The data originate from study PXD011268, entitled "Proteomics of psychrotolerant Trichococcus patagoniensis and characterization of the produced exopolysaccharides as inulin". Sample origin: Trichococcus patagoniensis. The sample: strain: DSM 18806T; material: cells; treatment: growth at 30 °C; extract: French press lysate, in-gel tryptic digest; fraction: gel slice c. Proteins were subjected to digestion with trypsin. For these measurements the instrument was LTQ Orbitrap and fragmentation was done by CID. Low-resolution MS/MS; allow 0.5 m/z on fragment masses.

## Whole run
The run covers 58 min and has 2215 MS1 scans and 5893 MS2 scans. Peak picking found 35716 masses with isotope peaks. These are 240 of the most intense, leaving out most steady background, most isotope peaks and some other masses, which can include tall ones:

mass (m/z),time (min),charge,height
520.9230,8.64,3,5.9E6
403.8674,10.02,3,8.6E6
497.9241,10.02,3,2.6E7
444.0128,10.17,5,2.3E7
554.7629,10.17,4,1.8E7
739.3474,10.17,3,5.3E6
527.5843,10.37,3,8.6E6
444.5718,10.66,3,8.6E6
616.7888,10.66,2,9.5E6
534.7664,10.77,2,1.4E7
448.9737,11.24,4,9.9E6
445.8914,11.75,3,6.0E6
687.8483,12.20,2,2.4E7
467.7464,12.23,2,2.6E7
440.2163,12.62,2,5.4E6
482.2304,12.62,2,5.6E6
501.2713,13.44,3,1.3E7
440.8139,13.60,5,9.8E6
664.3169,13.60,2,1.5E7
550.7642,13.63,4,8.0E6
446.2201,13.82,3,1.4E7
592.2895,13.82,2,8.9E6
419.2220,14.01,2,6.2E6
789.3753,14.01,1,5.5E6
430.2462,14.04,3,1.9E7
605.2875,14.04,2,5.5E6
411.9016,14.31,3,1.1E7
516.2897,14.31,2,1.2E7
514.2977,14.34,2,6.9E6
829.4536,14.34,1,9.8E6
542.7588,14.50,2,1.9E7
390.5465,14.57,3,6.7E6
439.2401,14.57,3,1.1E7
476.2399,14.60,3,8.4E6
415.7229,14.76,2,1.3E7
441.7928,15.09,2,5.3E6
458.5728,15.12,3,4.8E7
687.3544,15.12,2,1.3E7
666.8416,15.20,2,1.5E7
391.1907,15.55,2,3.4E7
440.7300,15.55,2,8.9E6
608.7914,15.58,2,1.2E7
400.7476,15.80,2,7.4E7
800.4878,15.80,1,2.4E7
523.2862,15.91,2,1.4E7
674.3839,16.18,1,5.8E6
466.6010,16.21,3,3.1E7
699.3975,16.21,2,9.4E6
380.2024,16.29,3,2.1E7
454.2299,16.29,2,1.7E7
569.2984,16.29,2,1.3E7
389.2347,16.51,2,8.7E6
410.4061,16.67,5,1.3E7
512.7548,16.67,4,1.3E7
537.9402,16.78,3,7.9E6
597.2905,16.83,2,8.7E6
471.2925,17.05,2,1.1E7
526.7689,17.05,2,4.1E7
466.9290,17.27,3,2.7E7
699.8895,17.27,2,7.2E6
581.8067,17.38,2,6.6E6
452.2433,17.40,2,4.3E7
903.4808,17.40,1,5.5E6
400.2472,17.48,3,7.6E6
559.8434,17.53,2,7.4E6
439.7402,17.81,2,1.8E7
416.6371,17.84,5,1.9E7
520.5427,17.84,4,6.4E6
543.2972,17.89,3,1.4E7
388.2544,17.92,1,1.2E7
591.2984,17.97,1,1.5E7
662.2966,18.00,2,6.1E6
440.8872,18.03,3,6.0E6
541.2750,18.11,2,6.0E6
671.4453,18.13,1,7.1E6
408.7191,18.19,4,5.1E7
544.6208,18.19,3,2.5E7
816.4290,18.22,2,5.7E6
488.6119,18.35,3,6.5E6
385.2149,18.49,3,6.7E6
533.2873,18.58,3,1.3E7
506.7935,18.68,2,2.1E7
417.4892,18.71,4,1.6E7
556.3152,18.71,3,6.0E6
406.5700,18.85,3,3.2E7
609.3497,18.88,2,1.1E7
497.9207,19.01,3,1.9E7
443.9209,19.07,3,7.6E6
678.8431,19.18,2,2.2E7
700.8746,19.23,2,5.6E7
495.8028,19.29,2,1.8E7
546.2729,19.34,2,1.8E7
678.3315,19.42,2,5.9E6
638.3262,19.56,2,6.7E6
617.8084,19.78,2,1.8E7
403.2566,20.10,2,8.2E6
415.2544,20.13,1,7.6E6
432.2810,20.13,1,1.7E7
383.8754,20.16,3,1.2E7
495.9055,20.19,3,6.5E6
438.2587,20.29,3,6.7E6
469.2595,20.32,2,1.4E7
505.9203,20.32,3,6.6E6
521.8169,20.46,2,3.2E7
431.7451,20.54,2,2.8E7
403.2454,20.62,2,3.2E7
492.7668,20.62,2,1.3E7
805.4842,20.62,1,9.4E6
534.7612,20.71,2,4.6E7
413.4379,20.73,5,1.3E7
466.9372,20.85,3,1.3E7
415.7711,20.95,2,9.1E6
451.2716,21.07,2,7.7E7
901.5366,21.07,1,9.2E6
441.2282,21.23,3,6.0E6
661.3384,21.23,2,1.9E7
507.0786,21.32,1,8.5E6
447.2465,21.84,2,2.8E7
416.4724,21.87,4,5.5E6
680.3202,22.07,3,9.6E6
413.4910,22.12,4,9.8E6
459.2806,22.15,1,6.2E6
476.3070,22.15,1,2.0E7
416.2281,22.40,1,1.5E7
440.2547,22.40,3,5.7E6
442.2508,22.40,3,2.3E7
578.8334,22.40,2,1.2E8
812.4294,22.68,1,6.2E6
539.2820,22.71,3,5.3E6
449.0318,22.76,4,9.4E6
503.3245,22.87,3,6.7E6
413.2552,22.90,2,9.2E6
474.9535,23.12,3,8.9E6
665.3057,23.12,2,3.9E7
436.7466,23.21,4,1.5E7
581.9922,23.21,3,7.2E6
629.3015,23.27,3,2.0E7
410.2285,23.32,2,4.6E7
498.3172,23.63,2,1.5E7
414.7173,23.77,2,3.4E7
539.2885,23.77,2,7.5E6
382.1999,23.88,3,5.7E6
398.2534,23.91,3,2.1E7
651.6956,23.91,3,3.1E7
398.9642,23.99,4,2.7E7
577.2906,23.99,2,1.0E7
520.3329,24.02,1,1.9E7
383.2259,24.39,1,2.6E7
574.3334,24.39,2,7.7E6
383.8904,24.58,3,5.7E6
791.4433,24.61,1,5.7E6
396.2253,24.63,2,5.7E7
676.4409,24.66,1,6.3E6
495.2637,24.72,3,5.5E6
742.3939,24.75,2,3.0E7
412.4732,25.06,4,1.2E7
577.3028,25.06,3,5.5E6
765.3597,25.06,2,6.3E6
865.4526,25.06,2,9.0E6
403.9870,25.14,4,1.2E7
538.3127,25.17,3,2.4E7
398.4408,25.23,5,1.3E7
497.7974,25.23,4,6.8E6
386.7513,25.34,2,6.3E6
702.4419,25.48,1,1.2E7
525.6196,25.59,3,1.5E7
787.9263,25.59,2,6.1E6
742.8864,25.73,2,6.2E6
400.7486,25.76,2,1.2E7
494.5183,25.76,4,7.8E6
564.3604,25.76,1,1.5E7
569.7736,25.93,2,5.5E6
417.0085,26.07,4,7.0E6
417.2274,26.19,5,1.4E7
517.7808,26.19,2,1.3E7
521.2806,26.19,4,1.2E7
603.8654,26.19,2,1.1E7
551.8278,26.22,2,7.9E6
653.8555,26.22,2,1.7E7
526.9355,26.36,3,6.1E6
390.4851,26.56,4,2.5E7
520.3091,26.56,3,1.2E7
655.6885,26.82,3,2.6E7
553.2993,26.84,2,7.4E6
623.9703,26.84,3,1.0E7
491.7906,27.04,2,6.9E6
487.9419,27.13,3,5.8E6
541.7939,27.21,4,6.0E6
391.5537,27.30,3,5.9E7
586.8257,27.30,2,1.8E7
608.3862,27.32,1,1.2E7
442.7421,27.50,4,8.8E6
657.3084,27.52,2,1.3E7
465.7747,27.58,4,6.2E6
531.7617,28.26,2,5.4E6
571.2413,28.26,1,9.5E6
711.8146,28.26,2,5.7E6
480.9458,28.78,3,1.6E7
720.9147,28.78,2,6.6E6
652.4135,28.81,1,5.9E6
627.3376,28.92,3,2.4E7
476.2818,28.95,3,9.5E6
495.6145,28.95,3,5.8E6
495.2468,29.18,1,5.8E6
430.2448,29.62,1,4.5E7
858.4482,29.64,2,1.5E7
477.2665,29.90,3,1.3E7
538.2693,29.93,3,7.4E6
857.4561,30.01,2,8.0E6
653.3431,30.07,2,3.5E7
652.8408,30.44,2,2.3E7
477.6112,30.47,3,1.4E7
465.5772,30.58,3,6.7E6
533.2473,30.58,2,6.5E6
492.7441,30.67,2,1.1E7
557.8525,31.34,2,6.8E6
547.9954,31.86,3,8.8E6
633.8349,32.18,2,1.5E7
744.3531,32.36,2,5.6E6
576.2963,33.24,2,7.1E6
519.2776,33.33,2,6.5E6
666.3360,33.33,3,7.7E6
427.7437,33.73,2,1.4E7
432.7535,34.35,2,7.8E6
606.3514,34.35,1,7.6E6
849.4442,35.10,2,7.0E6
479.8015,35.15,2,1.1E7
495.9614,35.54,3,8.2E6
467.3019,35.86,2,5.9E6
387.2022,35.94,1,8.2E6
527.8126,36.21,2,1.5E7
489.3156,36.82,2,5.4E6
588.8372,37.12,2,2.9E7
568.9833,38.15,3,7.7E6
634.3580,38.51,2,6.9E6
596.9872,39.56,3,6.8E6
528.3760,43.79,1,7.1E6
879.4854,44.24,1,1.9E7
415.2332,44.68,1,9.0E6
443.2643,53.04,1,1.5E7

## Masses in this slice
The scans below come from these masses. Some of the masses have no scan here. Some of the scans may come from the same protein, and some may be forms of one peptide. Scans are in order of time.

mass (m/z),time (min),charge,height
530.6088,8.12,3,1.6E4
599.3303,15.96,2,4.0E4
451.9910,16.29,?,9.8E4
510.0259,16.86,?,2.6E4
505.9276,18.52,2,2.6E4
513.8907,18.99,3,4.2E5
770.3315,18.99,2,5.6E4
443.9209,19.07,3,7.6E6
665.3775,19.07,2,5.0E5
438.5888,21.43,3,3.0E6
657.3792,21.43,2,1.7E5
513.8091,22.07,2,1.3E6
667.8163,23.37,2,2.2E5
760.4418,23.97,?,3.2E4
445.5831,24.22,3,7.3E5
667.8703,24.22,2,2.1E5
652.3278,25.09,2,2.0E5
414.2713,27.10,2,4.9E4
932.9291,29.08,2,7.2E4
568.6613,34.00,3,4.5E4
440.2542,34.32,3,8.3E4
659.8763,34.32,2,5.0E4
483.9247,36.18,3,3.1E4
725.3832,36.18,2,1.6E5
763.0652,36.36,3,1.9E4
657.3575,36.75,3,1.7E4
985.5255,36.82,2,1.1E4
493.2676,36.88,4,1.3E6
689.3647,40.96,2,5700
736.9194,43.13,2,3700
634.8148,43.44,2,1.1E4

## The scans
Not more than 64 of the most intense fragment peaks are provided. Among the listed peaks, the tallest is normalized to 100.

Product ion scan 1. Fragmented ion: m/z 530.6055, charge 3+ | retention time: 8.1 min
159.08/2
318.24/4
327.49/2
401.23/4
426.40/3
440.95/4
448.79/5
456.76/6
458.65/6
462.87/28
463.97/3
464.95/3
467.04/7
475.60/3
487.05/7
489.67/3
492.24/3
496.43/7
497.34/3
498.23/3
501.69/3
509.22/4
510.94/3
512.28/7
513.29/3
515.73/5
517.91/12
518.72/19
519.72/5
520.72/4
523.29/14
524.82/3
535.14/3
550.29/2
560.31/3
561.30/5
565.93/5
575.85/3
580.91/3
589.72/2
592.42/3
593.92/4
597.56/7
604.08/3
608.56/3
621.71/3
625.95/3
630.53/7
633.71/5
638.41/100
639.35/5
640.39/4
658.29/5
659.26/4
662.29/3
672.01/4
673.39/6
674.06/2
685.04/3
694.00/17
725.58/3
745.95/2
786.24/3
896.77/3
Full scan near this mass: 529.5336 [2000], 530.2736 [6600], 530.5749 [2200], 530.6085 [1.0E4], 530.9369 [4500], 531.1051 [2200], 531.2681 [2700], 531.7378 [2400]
Annotation: y11 2+ at 638.41; b6 at 658.29; y12-H2O 3+ at 462.87; a2 at 159.08
Top candidate: DAQPMDKPKTTTTR, probability 0.90
From: Uncharacterized protein YutD (C8U37_112110, A0A2T5IJ31)

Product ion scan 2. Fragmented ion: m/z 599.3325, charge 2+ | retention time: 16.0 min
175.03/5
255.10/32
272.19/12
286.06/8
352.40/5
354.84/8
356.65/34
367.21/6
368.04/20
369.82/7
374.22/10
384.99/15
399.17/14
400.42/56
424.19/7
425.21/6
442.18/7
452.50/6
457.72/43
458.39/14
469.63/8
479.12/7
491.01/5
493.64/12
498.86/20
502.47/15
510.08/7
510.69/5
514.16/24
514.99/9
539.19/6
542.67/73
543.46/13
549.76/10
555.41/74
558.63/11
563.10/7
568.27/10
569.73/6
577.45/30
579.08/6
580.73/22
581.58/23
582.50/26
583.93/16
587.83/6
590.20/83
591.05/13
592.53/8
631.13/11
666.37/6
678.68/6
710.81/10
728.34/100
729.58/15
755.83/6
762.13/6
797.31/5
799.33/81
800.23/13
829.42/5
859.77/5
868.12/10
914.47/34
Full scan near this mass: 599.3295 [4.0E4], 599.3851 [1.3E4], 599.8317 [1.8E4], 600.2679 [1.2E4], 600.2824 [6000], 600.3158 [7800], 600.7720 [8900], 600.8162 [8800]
Annotation: y1 +R at 175.03; y3 +QA at 374.22; y6 +PEK at 728.34; y7 +A at 799.33; y7 2+ at 400.42; y8 +D at 914.47; y8 2+ at 457.72; y9 2+ +L at 514.16; y10 2+ +G at 542.67; b4 at 399.17; a5 at 442.18; prec-H2O 2+ at 590.20; y7 M+1 at 800.23
Top candidate: IGLDAPEKQAR, probability 0.99
From: 2-dehydropantoate 2-reductase (C8U37_11451, A0A2T5IHJ3)

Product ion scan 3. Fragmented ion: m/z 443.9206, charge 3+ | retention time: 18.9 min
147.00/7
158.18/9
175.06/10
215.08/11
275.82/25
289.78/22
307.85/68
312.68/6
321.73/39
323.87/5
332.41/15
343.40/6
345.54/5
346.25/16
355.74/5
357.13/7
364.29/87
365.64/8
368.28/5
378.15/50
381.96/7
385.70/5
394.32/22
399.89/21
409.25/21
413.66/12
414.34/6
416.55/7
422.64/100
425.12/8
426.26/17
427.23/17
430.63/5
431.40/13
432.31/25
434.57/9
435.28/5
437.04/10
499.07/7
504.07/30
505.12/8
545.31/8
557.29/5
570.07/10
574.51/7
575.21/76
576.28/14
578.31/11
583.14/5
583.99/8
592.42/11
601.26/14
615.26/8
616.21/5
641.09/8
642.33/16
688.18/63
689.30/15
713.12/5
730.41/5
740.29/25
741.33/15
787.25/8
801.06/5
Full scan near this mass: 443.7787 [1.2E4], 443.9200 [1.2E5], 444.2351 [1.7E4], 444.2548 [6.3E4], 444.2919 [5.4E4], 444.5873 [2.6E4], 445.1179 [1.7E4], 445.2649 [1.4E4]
Annotation: y1 +K at 147.00; y4 +GNW at 504.07; y5 +A at 575.21; y6 +I at 688.18; b3 +M[Oxidation]RK at 432.31; b5 +PI at 642.33; b5 2+ at 321.73; b6 2+ +I at 378.15; b7 2+ +A at 413.66; y4 M+1 at 505.12; y5 M+1 at 576.28; y6 M+1 at 689.30
Top candidate: M[Oxidation]RKPIIAGNWK, probability 0.99
From: Triosephosphate isomerase (tpiA, A0A2T5IN60)

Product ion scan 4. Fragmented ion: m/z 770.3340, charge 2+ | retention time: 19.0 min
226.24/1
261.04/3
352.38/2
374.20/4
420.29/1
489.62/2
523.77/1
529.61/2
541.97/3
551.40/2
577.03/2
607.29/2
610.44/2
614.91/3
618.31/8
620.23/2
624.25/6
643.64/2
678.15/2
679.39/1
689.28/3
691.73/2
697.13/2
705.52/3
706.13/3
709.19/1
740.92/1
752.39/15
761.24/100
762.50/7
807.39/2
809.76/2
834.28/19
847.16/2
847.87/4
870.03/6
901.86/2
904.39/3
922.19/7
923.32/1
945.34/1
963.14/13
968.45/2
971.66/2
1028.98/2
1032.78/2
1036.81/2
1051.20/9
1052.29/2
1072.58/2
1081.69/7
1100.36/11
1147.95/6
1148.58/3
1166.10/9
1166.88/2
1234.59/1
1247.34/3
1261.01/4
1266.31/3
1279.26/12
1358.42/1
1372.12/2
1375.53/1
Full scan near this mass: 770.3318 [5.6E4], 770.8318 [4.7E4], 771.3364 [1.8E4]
Annotation: y2 +NK at 261.04; y3 +I at 374.20; y5 +ED at 618.31; y7 +TD at 834.28; y8 +E at 963.14; y9 +H at 1100.36; y10 +F at 1247.34; y10 2+ at 624.25; b5 at 706.13; b7 +TD at 922.19; b8 +E at 1051.20; b9 +D at 1166.10; b10 +I at 1279.26; b7-H2O at 904.39; a5 at 678.15; prec-H2O 2+ at 761.24; b7 M+1 at 923.32; b8 M+1 at 1052.29
Top candidate: EYFHETDEDINK, probability 0.99
From: Triosephosphate isomerase (tpiA, A0A2T5IN60)

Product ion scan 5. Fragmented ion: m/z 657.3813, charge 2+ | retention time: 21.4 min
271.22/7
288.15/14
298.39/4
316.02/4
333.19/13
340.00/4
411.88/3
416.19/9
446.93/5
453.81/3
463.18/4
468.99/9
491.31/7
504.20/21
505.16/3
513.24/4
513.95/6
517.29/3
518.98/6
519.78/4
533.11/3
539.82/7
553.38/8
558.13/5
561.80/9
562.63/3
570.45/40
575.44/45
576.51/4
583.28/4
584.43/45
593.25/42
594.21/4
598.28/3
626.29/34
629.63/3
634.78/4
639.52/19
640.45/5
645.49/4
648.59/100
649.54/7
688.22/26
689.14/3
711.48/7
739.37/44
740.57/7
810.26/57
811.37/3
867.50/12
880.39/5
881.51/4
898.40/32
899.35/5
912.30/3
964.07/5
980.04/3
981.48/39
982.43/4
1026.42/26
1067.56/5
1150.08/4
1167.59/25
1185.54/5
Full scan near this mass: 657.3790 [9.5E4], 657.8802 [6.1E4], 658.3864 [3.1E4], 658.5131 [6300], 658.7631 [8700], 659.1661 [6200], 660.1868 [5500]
Relative to scan 3, the neutral mass is about 15.99 Da lighter. The peaks in common include scan 3's y4 and y6. Moved by the same mass: that scan's b3 to 416.19, b5 to 626.29.
Annotation: y2 +WK at 333.19; y4 +GN at 504.20; y6 +IA at 688.22; y8 +PI at 898.40; y9 +K at 1026.42; b2 +MR at 288.15; b3 +K at 416.19; b4 +P at 513.24; b5 +I at 626.29; b6 +I at 739.37; b8 +AG at 867.50; b9 +N at 981.48; b10 +W at 1167.59; b10 2+ at 584.43; y2-NH3 at 316.02; y5-NH3 at 558.13; a5 at 598.28; y5 or b10-H2O 2+ at 575.44; prec-H2O 2+ at 648.59; y4 M+1 at 505.16; y6 M+1 at 689.14; b6 M+1 at 740.57; y8 M+1 at 899.35; b9 M+1 at 982.43
Top candidate: MRKPIIAGNWK, probability 0.99
From: Triosephosphate isomerase (tpiA, A0A2T5IN60)

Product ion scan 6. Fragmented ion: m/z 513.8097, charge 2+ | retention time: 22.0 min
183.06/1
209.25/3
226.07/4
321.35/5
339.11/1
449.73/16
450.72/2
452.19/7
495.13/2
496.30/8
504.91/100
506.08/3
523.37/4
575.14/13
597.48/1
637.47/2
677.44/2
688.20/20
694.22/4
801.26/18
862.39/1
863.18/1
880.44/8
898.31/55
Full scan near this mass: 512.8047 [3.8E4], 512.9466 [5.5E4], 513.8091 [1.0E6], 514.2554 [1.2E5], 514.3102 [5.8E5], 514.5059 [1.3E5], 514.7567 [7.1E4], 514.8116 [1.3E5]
Compared with scan 5, the neutral mass is about 287.14 Da lighter. Shared peaks include that scan's y6 and y8. Moved by the same mass: scan 5's b4 to 226.07 (b2 here), b5 to 339.11 (b3 here), b6 to 452.19 (b4 here), b9 to 694.22 (b7 here), b10 to 880.44 (b8 here).
Annotation: y5 at 575.14; y6 +I at 688.20; y7 +I at 801.26; y8 +P at 898.31; y8 2+ at 449.73; b2 +KP at 226.07; b3 +I at 339.11; b4 +I at 452.19; b5 +A at 523.37; b7 +GN at 694.22; b8 +W at 880.44; b7-NH3 at 677.44; b8-H2O at 862.39; a5 at 495.13; prec-H2O 2+ at 504.91
Top candidate: KPIIAGNWK, probability 0.99
From: Triosephosphate isomerase (tpiA, A0A2T5IN60)

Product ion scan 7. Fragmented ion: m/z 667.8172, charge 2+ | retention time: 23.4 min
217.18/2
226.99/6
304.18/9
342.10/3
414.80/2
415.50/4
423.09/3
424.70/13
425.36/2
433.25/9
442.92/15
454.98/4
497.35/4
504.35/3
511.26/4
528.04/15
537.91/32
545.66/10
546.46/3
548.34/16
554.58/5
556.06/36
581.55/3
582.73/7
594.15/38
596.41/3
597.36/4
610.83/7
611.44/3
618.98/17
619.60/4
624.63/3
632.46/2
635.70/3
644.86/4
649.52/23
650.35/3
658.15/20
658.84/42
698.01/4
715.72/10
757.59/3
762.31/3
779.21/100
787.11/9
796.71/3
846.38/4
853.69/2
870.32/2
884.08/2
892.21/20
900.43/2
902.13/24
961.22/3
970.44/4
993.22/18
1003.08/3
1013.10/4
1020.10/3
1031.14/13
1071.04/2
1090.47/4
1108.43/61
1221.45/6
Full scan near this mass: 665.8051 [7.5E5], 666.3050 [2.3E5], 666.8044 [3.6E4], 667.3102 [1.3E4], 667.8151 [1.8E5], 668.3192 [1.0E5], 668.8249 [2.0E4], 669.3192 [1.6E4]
Annotation: y2 +RE at 304.18; y3 +E at 433.25; y4 +D at 548.34; y5 +A at 618.98; y6 +C[Carbamidomethyl] at 779.21; y7 +I at 892.21; y8 +T at 993.22; y9 +D at 1108.43; y9 2+ at 554.58; y10 +L at 1221.45; b2 +IL at 226.99; b3 +D at 342.10; b4 +T at 442.92; b5 +I at 556.06; b7 +C[Carbamidomethyl]A at 787.11; b8 +D at 902.13; b9 +E at 1031.14; b10 2+ +R at 594.15; y9-H2O 2+ at 545.66; prec-H2O 2+ at 658.84
Top candidate: ILDTIC[Carbamidomethyl]ADERE, probability 0.99
From: Guanylate kinase (gmk, A0A2T5IRI4)

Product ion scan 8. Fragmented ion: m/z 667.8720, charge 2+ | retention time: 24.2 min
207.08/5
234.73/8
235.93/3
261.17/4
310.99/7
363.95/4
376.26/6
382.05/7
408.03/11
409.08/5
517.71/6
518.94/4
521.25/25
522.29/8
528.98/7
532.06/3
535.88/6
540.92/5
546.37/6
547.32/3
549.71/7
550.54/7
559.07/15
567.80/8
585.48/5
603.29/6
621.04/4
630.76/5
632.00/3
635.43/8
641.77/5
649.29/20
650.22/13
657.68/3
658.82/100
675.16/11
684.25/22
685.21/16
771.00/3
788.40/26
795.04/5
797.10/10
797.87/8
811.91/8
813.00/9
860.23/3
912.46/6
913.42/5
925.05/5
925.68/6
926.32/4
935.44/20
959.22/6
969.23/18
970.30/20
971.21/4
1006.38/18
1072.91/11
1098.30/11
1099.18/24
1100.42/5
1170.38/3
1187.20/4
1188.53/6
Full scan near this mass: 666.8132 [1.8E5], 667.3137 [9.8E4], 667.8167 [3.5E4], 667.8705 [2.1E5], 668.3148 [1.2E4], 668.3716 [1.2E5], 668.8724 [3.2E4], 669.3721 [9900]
Annotation: y3 +KTK at 376.26; y5 +AV at 546.37; y6 +E at 675.16; y7 +I at 788.40; y8 +F at 935.44; y9 +A at 1006.38; y10 2+ +Q at 567.80; y11 2+ +A at 603.29; b8 at 860.23; b9 +V at 959.22; b3-H2O at 310.99; b4-H2O at 382.05; b11-H2O at 1170.38; prec-H2O 2+ at 658.82
Top candidate: EAQAFIEAVKTK, probability 0.99
From: Triosephosphate isomerase (tpiA, A0A2T5IN60)

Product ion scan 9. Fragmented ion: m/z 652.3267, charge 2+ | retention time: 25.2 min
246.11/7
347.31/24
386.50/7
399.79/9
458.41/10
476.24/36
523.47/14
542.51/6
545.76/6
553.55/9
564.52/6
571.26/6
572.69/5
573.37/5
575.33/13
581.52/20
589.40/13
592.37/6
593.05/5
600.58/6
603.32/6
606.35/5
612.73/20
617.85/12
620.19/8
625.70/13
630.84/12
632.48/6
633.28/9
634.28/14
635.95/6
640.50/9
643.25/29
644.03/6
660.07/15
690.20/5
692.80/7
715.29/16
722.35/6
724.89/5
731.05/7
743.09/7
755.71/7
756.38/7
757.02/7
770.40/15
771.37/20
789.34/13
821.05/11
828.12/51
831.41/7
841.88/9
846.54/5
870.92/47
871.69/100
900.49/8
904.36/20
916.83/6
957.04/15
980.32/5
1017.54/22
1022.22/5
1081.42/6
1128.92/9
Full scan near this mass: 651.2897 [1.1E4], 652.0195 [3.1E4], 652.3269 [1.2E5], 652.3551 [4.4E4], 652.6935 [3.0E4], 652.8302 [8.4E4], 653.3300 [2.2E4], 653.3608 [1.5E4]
Annotation: y2 +AR at 246.11; y3 +T at 347.31; y4 +E at 476.24; y5 +I at 589.40; y6 +A at 660.07; y7 +E at 789.34; y8 +D at 904.36; y9 +L at 1017.54; y10 2+ +Q at 573.37; b7 at 715.29; b8 +I at 828.12; y5-H2O at 571.26; y7-H2O at 771.37
Top candidate: GTQLDEAIETAR, probability 0.99
From: 2-dehydropantoate 2-reductase (C8U37_11451, A0A2T5IHJ3)

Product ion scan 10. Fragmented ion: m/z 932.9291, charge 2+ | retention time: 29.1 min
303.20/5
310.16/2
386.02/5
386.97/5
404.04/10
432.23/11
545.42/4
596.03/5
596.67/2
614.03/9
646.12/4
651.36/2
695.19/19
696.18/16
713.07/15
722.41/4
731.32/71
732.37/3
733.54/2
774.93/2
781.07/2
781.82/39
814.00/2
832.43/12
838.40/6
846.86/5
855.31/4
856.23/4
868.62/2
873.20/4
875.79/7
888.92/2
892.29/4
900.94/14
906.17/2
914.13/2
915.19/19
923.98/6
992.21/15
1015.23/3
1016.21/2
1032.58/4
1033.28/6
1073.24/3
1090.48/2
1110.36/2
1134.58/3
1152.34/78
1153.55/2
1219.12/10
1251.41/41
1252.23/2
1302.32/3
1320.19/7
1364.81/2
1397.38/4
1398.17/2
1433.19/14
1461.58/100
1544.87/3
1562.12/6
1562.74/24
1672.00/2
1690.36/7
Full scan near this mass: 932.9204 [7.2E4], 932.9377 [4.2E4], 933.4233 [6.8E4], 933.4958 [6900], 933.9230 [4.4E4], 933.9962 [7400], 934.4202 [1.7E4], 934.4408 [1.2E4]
Annotation: y3 +EQR at 432.23; y5 +TL at 646.12; y7 +GE at 832.43; y8 +C[Carbamidomethyl] at 992.21; y9 +C[Carbamidomethyl] at 1152.34; y10 +V at 1251.41; y12 +PI at 1461.58; y12 2+ at 731.32; y13 +T at 1562.74; y13 2+ at 781.82; y15 2+ +GM at 875.79; b4 at 404.04; b6 +PI at 614.03; b7 +V at 713.07; b8 +C[Carbamidomethyl] at 873.20; b9 +C[Carbamidomethyl] at 1033.28; b10 +G at 1090.48; b11 +E at 1219.12; b4-H2O at 386.02; b6-H2O at 596.03; b7-H2O at 695.19; b8-H2O at 855.31; b9-H2O at 1015.23; b10-NH3 at 1073.24; b12-H2O at 1302.32; prec-H2O 2+ at 923.98; y10 M+1 at 1252.23
Top candidate: NGMTPIVC[Carbamidomethyl]C[Carbamidomethyl]GETLEQR, probability 0.99
From: Triosephosphate isomerase (tpiA, A0A2T5IN60)

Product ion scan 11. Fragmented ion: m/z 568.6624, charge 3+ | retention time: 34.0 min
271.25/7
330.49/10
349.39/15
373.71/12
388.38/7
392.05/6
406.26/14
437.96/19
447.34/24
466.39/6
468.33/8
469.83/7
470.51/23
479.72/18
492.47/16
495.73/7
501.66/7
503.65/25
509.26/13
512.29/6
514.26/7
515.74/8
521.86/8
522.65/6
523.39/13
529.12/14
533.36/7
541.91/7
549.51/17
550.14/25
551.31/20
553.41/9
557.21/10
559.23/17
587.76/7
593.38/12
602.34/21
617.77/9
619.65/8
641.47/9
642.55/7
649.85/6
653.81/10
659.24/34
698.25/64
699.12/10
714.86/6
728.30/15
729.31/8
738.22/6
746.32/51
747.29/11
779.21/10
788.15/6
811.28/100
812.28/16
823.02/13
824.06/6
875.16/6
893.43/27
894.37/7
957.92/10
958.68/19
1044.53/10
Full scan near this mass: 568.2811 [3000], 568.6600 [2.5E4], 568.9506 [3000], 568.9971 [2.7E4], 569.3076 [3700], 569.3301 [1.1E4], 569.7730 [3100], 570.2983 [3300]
Annotation: y3 +LKK at 388.38; y6 +GTI at 659.24; y7 +S at 746.32; y7 2+ at 373.71; y8 +F at 893.43; y8 2+ at 447.34; y9 2+ +L at 503.65; y11 2+ +VE at 617.77; b6 at 698.25; b7 +L at 811.28; b7 2+ at 406.26; b8 2+ +F at 479.72; b9 2+ +S at 523.39; b14 2+ at 779.21; b11-H2O 2+ at 593.38; b12-H2O 2+ at 649.85; y5 or b11 2+ at 602.34; b6 M+1 at 699.12; y7 M+1 at 747.29; b7 M+1 at 812.28; y8 M+1 at 894.37
Top candidate: RPSEVELFSGTILKK, probability 0.99
From: 2-dehydropantoate 2-reductase (C8U37_11451, A0A2T5IHJ3)

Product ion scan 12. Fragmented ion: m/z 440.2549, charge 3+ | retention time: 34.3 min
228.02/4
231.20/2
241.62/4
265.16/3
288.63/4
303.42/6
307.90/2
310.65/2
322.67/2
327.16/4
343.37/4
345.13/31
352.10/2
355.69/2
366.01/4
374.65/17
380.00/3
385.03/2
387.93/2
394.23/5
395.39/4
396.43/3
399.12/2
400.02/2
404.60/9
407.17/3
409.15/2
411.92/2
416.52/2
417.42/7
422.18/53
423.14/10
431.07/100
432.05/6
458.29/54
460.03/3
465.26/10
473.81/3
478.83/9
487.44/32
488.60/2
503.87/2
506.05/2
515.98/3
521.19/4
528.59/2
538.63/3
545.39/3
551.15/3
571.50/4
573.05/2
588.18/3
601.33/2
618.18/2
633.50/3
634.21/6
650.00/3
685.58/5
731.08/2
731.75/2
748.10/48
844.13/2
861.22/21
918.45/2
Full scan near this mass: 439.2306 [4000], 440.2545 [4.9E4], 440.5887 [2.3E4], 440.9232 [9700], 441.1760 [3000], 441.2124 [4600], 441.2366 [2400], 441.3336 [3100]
Annotation: y3 +GLR at 345.13; y4 +I at 458.29; y5 +I at 571.50; y6 2+ +N at 343.37; b4 at 521.19; b5 +I at 634.21; b6 +N at 748.10; b6 2+ at 374.65; b7 +I at 861.22; b7 2+ at 431.07; b8 2+ +I at 487.44; b7-H2O 2+ at 422.18; b8-H2O 2+ at 478.83
Top candidate: NKYDINIIGLR, probability 0.99
From: Trk system potassium uptake protein TrkA (C8U37_11844, A0A2T5IEH2)

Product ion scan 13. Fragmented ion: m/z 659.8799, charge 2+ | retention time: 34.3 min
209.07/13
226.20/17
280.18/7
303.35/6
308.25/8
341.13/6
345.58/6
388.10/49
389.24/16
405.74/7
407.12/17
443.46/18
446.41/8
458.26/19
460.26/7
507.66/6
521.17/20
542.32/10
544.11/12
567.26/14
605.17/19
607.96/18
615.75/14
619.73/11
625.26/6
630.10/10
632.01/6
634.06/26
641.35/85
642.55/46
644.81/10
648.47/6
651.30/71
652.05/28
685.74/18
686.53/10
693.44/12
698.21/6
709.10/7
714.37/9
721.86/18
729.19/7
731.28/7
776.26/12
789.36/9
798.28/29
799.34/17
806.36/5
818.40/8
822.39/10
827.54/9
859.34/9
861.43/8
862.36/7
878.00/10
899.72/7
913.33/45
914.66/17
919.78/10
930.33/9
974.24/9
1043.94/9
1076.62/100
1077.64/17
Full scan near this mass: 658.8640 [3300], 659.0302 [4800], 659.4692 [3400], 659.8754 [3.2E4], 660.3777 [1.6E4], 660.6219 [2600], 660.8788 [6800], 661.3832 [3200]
Same neutral mass as scan 12, at another charge and at about the same time. Recurring here: scan 12's b4, b5, b7 and y4.
Annotation: y4 at 458.26; y7 +INI at 798.28; y8 +D at 913.33; y9 +Y at 1076.62; b4 at 521.17; b5 +I at 634.06; b7 +NI at 861.43; b2-NH3 at 226.20; b3-H2O at 388.10; b6-NH3 at 731.28; prec-H2O 2+ at 651.30; y7 M+1 at 799.34; y9 M+1 at 1077.64
Top candidate: NKYDINIIGLR, probability 0.99
From: Trk system potassium uptake protein TrkA (C8U37_11844, A0A2T5IEH2)

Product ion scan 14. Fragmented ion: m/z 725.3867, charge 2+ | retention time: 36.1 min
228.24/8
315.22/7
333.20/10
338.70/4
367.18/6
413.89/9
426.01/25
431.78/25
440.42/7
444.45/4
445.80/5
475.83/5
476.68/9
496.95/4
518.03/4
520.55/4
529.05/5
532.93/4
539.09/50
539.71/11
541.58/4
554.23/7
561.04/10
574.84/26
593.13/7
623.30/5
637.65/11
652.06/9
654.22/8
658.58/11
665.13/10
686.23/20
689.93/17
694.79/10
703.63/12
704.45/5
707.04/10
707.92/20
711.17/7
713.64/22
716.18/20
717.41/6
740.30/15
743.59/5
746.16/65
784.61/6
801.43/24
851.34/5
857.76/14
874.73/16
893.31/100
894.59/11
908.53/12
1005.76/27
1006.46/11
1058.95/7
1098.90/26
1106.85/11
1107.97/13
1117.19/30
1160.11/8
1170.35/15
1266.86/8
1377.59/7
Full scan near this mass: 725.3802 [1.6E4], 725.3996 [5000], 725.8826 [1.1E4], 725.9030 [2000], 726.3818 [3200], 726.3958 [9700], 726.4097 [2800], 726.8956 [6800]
Annotation: y3 +ADK at 333.20; y5 +EV at 561.04; y7 +GQ at 746.16; y8 +F at 893.31; y9 +I at 1006.46; y10 2+ +T at 554.23; y13 2+ +TVA at 689.93; b11 at 1117.19; b5-H2O at 426.01; b6-H2O at 539.09; b7-H2O at 686.23; b12-H2O at 1170.35; a6 at 529.05; prec-H2O 2+ at 716.18
Top candidate: ATVATIFGQEVADK, probability 0.99
From: Triosephosphate isomerase (tpiA, A0A2T5IN60)

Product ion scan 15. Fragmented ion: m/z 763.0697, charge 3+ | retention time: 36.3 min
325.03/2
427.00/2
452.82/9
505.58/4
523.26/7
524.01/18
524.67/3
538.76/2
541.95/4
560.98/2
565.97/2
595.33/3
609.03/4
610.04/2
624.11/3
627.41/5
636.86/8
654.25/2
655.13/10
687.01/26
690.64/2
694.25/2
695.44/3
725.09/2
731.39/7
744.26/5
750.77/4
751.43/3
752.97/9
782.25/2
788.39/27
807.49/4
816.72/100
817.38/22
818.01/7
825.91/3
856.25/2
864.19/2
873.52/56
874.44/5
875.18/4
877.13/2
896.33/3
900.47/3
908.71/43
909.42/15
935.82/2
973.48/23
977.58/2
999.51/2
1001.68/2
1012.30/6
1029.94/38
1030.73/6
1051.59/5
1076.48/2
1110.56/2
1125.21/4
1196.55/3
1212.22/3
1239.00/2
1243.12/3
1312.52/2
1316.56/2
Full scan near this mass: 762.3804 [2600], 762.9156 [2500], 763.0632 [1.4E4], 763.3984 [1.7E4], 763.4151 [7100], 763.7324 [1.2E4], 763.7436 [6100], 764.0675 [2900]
Annotation: y9 at 1076.48; y10 2+ +I at 595.33; y13 2+ +DTV at 752.97; y14 2+ +A at 788.39; y15 2+ +G at 816.72; y16 2+ +I at 873.52; y17 2+ +A at 908.71; y18 2+ +E at 973.48; y19 2+ +L at 1029.94; b6 at 655.13; b10 at 999.51
Top candidate: EVLEAIGADTVILPEKETGM[Oxidation]R, probability 0.99
From: Trk system potassium uptake protein TrkA (C8U37_11844, A0A2T5IEH2)

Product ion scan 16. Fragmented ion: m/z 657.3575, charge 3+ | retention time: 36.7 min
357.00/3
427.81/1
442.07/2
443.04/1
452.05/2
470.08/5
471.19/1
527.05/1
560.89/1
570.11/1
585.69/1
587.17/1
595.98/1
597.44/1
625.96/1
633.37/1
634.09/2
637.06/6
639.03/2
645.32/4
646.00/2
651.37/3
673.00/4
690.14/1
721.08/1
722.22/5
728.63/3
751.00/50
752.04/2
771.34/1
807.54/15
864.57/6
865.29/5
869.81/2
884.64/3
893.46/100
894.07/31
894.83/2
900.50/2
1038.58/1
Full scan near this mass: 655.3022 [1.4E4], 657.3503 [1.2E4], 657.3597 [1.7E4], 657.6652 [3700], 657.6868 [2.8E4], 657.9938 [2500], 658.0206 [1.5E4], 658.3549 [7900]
Annotation: y11 2+ at 673.00; y12 2+ +V at 722.22; y13 2+ +G at 751.00; y14 2+ +L at 807.54; y15 2+ +D at 865.29; y16 2+ +G at 893.46; b4 at 357.00; b5 +L at 470.08; y16-H2O 2+ at 884.64; prec-H2O 3+ at 651.37; b5 M+1 at 471.19
Top candidate: ALGDLGVDYVIIGHSERR, probability 0.90
From: Triosephosphate isomerase (tpiA, A0A2T5IN60)

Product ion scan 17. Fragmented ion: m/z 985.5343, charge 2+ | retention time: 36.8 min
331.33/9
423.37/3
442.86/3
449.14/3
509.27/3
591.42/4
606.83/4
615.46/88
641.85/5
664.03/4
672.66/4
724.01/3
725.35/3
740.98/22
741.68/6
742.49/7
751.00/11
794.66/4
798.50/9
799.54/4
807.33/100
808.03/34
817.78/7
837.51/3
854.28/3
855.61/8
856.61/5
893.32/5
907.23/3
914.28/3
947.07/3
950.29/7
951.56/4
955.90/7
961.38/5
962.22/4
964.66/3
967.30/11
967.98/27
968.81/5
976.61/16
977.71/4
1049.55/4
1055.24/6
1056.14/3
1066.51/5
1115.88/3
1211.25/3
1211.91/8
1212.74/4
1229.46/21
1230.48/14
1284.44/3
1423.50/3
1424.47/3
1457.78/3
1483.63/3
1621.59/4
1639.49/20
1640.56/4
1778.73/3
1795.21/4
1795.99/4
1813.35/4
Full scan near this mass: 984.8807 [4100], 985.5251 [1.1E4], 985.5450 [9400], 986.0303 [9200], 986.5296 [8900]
Same neutral mass as scan 16, in a different charge state and at about the same time. Recurring here: that scan's y11 2+, y13 2+, y14 2+ and y16 2+.
Annotation: y2 +RR at 331.33; y7 at 854.28; y8 +I at 967.30; y9 +V at 1066.51; y10 2+ +Y at 615.46; y11 2+ +D at 672.66; y13 2+ +GV at 751.00; y14 2+ +L at 807.33; y16 2+ +GD at 893.32; b14 at 1423.50; b16 +SE at 1639.49; y13-NH3 at 1483.63; y14-H2O 2+ at 798.50; y15-H2O 2+ at 855.61; b6-H2O at 509.27; b16-H2O at 1621.59; b17-NH3 at 1778.73; y6 or b8 at 740.98; y10 or b12 at 1229.46; prec-H2O 2+ at 976.61; b14 M+1 at 1424.47; b16 M+1 at 1640.56
Top candidate: ALGDLGVDYVIIGHSERR, probability 0.99
From: Triosephosphate isomerase (tpiA, A0A2T5IN60)

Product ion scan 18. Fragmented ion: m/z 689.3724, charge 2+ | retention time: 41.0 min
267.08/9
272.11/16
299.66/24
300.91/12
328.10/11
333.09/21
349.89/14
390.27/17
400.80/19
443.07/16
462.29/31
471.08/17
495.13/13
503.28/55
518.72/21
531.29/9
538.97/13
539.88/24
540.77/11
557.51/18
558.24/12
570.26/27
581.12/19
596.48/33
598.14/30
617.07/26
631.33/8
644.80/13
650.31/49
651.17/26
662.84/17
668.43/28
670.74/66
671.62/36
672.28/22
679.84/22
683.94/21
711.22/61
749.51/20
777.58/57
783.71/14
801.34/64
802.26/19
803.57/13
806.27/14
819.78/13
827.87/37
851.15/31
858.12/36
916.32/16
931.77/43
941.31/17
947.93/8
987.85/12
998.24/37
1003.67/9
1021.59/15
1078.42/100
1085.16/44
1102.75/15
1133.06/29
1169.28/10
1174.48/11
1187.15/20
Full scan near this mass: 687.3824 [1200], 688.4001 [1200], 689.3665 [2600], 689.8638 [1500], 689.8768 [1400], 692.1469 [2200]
Annotation: y3 +NTR at 390.27; y4 +I at 503.28; y5 +F at 650.31; y9 at 1021.59; y10 +G at 1078.42; y10 2+ at 539.88; y11 2+ +L at 596.48; b4 at 471.08; b5 +S at 558.24; b6-NH3 at 598.14; a2 at 272.11; a4 at 443.07; y5 M+1 at 651.17
Top candidate: WLGNSGLFINTR, probability 0.99
From: L-ascorbate metabolism protein UlaG (Beta-lactamase superfamily) (C8U37_11289, A0A2T5IJ30)

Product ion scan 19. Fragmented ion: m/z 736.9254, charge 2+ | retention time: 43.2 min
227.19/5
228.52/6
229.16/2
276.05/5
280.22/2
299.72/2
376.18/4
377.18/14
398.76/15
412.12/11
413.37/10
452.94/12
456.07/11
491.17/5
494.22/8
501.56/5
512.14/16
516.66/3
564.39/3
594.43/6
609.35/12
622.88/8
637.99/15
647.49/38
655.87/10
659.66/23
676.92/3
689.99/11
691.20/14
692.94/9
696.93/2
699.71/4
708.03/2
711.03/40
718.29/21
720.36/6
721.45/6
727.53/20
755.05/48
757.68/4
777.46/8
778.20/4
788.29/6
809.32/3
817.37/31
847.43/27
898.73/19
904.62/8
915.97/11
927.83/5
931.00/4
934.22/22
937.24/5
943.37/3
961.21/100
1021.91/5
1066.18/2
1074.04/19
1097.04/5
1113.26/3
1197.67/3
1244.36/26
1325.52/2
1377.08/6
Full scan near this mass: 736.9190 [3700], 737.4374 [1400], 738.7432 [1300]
Annotation: y2 +EK at 276.05; y6 at 720.36; y7 +P at 817.37; y8 2+ +S at 452.94; y9 +G at 961.21; y12 +AVI at 1244.36; b3 +VEA at 299.72; b4 +V at 398.76; b5 +I at 512.14; b7 +GS at 655.87; b10 +PAL at 937.24; y9-H2O at 943.37; b7-H2O at 637.99; b11-H2O at 1066.18; prec-H2O 2+ at 727.53
Top candidate: VEAVIGSPALFLEK, probability 0.99
From: Triosephosphate isomerase (tpiA, A0A2T5IN60)

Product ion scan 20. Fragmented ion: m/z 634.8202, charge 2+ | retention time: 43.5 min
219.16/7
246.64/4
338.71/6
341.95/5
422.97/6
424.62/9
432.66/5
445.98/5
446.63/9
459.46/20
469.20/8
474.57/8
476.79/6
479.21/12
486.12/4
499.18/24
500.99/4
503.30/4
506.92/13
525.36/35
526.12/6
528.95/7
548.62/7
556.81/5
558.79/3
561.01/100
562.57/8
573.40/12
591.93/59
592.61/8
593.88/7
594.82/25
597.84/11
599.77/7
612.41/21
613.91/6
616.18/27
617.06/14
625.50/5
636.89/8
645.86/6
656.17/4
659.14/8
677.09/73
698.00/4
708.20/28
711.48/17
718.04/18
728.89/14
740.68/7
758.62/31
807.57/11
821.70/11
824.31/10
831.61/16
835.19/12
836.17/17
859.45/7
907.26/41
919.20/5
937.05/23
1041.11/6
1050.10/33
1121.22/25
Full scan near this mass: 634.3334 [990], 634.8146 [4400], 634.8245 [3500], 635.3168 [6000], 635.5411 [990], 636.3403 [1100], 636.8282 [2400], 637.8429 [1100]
Annotation: y6 at 677.09; y7 +M[Oxidation] at 824.31; b5 at 591.93; b7 +PF at 836.17; b9 +TL at 1050.10; b10 +A at 1121.22; y6-H2O at 659.14; b8 or y8 at 937.05; prec-H2O 2+ at 625.50
Top candidate: IM[Oxidation]ALM[Oxidation]PFTLAE, probability 0.98
From: Small ribosomal subunit protein bS18 (rpsR, A0A2T5III7)

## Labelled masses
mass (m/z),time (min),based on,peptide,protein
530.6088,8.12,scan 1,DAQPMDKPKTTTTR,Uncharacterized protein YutD (A0A2T5IJ31)
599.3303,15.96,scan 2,IGLDAPEKQAR,2-dehydropantoate 2-reductase (A0A2T5IHJ3)
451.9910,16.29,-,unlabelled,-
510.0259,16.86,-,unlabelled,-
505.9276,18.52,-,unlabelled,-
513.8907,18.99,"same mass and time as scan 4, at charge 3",EYFHETDEDINK,tpiA
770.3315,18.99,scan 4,EYFHETDEDINK,tpiA
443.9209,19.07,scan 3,M[Oxidation]RKPIIAGNWK,tpiA
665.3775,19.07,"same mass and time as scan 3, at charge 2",M[Oxidation]RKPIIAGNWK,tpiA
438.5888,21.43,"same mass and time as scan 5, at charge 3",MRKPIIAGNWK,tpiA
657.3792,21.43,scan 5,MRKPIIAGNWK,tpiA
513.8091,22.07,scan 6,KPIIAGNWK,tpiA
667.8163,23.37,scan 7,ILDTIC[Carbamidomethyl]ADERE,gmk
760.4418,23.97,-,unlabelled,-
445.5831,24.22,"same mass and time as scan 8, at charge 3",EAQAFIEAVKTK,tpiA
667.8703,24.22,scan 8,EAQAFIEAVKTK,tpiA
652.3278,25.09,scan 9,GTQLDEAIETAR,2-dehydropantoate 2-reductase (A0A2T5IHJ3)
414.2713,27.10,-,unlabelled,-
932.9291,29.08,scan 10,NGMTPIVC[Carbamidomethyl]C[Carbamidomethyl]GETLEQR,tpiA
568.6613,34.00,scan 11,RPSEVELFSGTILKK,2-dehydropantoate 2-reductase (A0A2T5IHJ3)
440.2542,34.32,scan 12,NKYDINIIGLR,Trk system potassium uptake protein TrkA (A0A2T5IEH2)
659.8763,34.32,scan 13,NKYDINIIGLR,Trk system potassium uptake protein TrkA (A0A2T5IEH2)
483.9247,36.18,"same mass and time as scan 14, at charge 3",ATVATIFGQEVADK,tpiA
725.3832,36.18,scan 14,ATVATIFGQEVADK,tpiA
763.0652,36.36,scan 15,EVLEAIGADTVILPEKETGM[Oxidation]R,Trk system potassium uptake protein TrkA (A0A2T5IEH2)
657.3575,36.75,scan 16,ALGDLGVDYVIIGHSERR,tpiA
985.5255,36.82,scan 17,ALGDLGVDYVIIGHSERR,tpiA
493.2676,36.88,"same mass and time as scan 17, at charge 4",ALGDLGVDYVIIGHSERR,tpiA
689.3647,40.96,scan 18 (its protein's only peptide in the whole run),WLGNSGLFINTR,L-ascorbate metabolism protein UlaG (Beta-lactamase superfamily) (A0A2T5IJ30) (rests on one peptide)
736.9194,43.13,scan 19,VEAVIGSPALFLEK,tpiA
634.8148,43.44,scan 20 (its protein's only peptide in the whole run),IM[Oxidation]ALM[Oxidation]PFTLAE,rpsR (rests on one peptide)

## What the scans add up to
- Scans 2, 9 and 11: 3 peptides of 2-dehydropantoate 2-reductase (C8U37_11451, A0A2T5IHJ3). These scans cover residues 79-90, 148-158 and 266-280 of its 305 residues.
- Scans 3, 4, 5, 6, 8, 10, 14, 16, 17 and 19: 8 peptides of Triosephosphate isomerase (tpiA, A0A2T5IN60). These scans cover residues 1-11, 18-29, 36-49, 82-111, 119-134 and 192-205 of its 251 residues.
- Scans 12, 13 and 15: 2 peptides of Trk system potassium uptake protein TrkA (C8U37_11844, A0A2T5IEH2). These scans cover residues 107-127 and 170-180 of its 222 residues.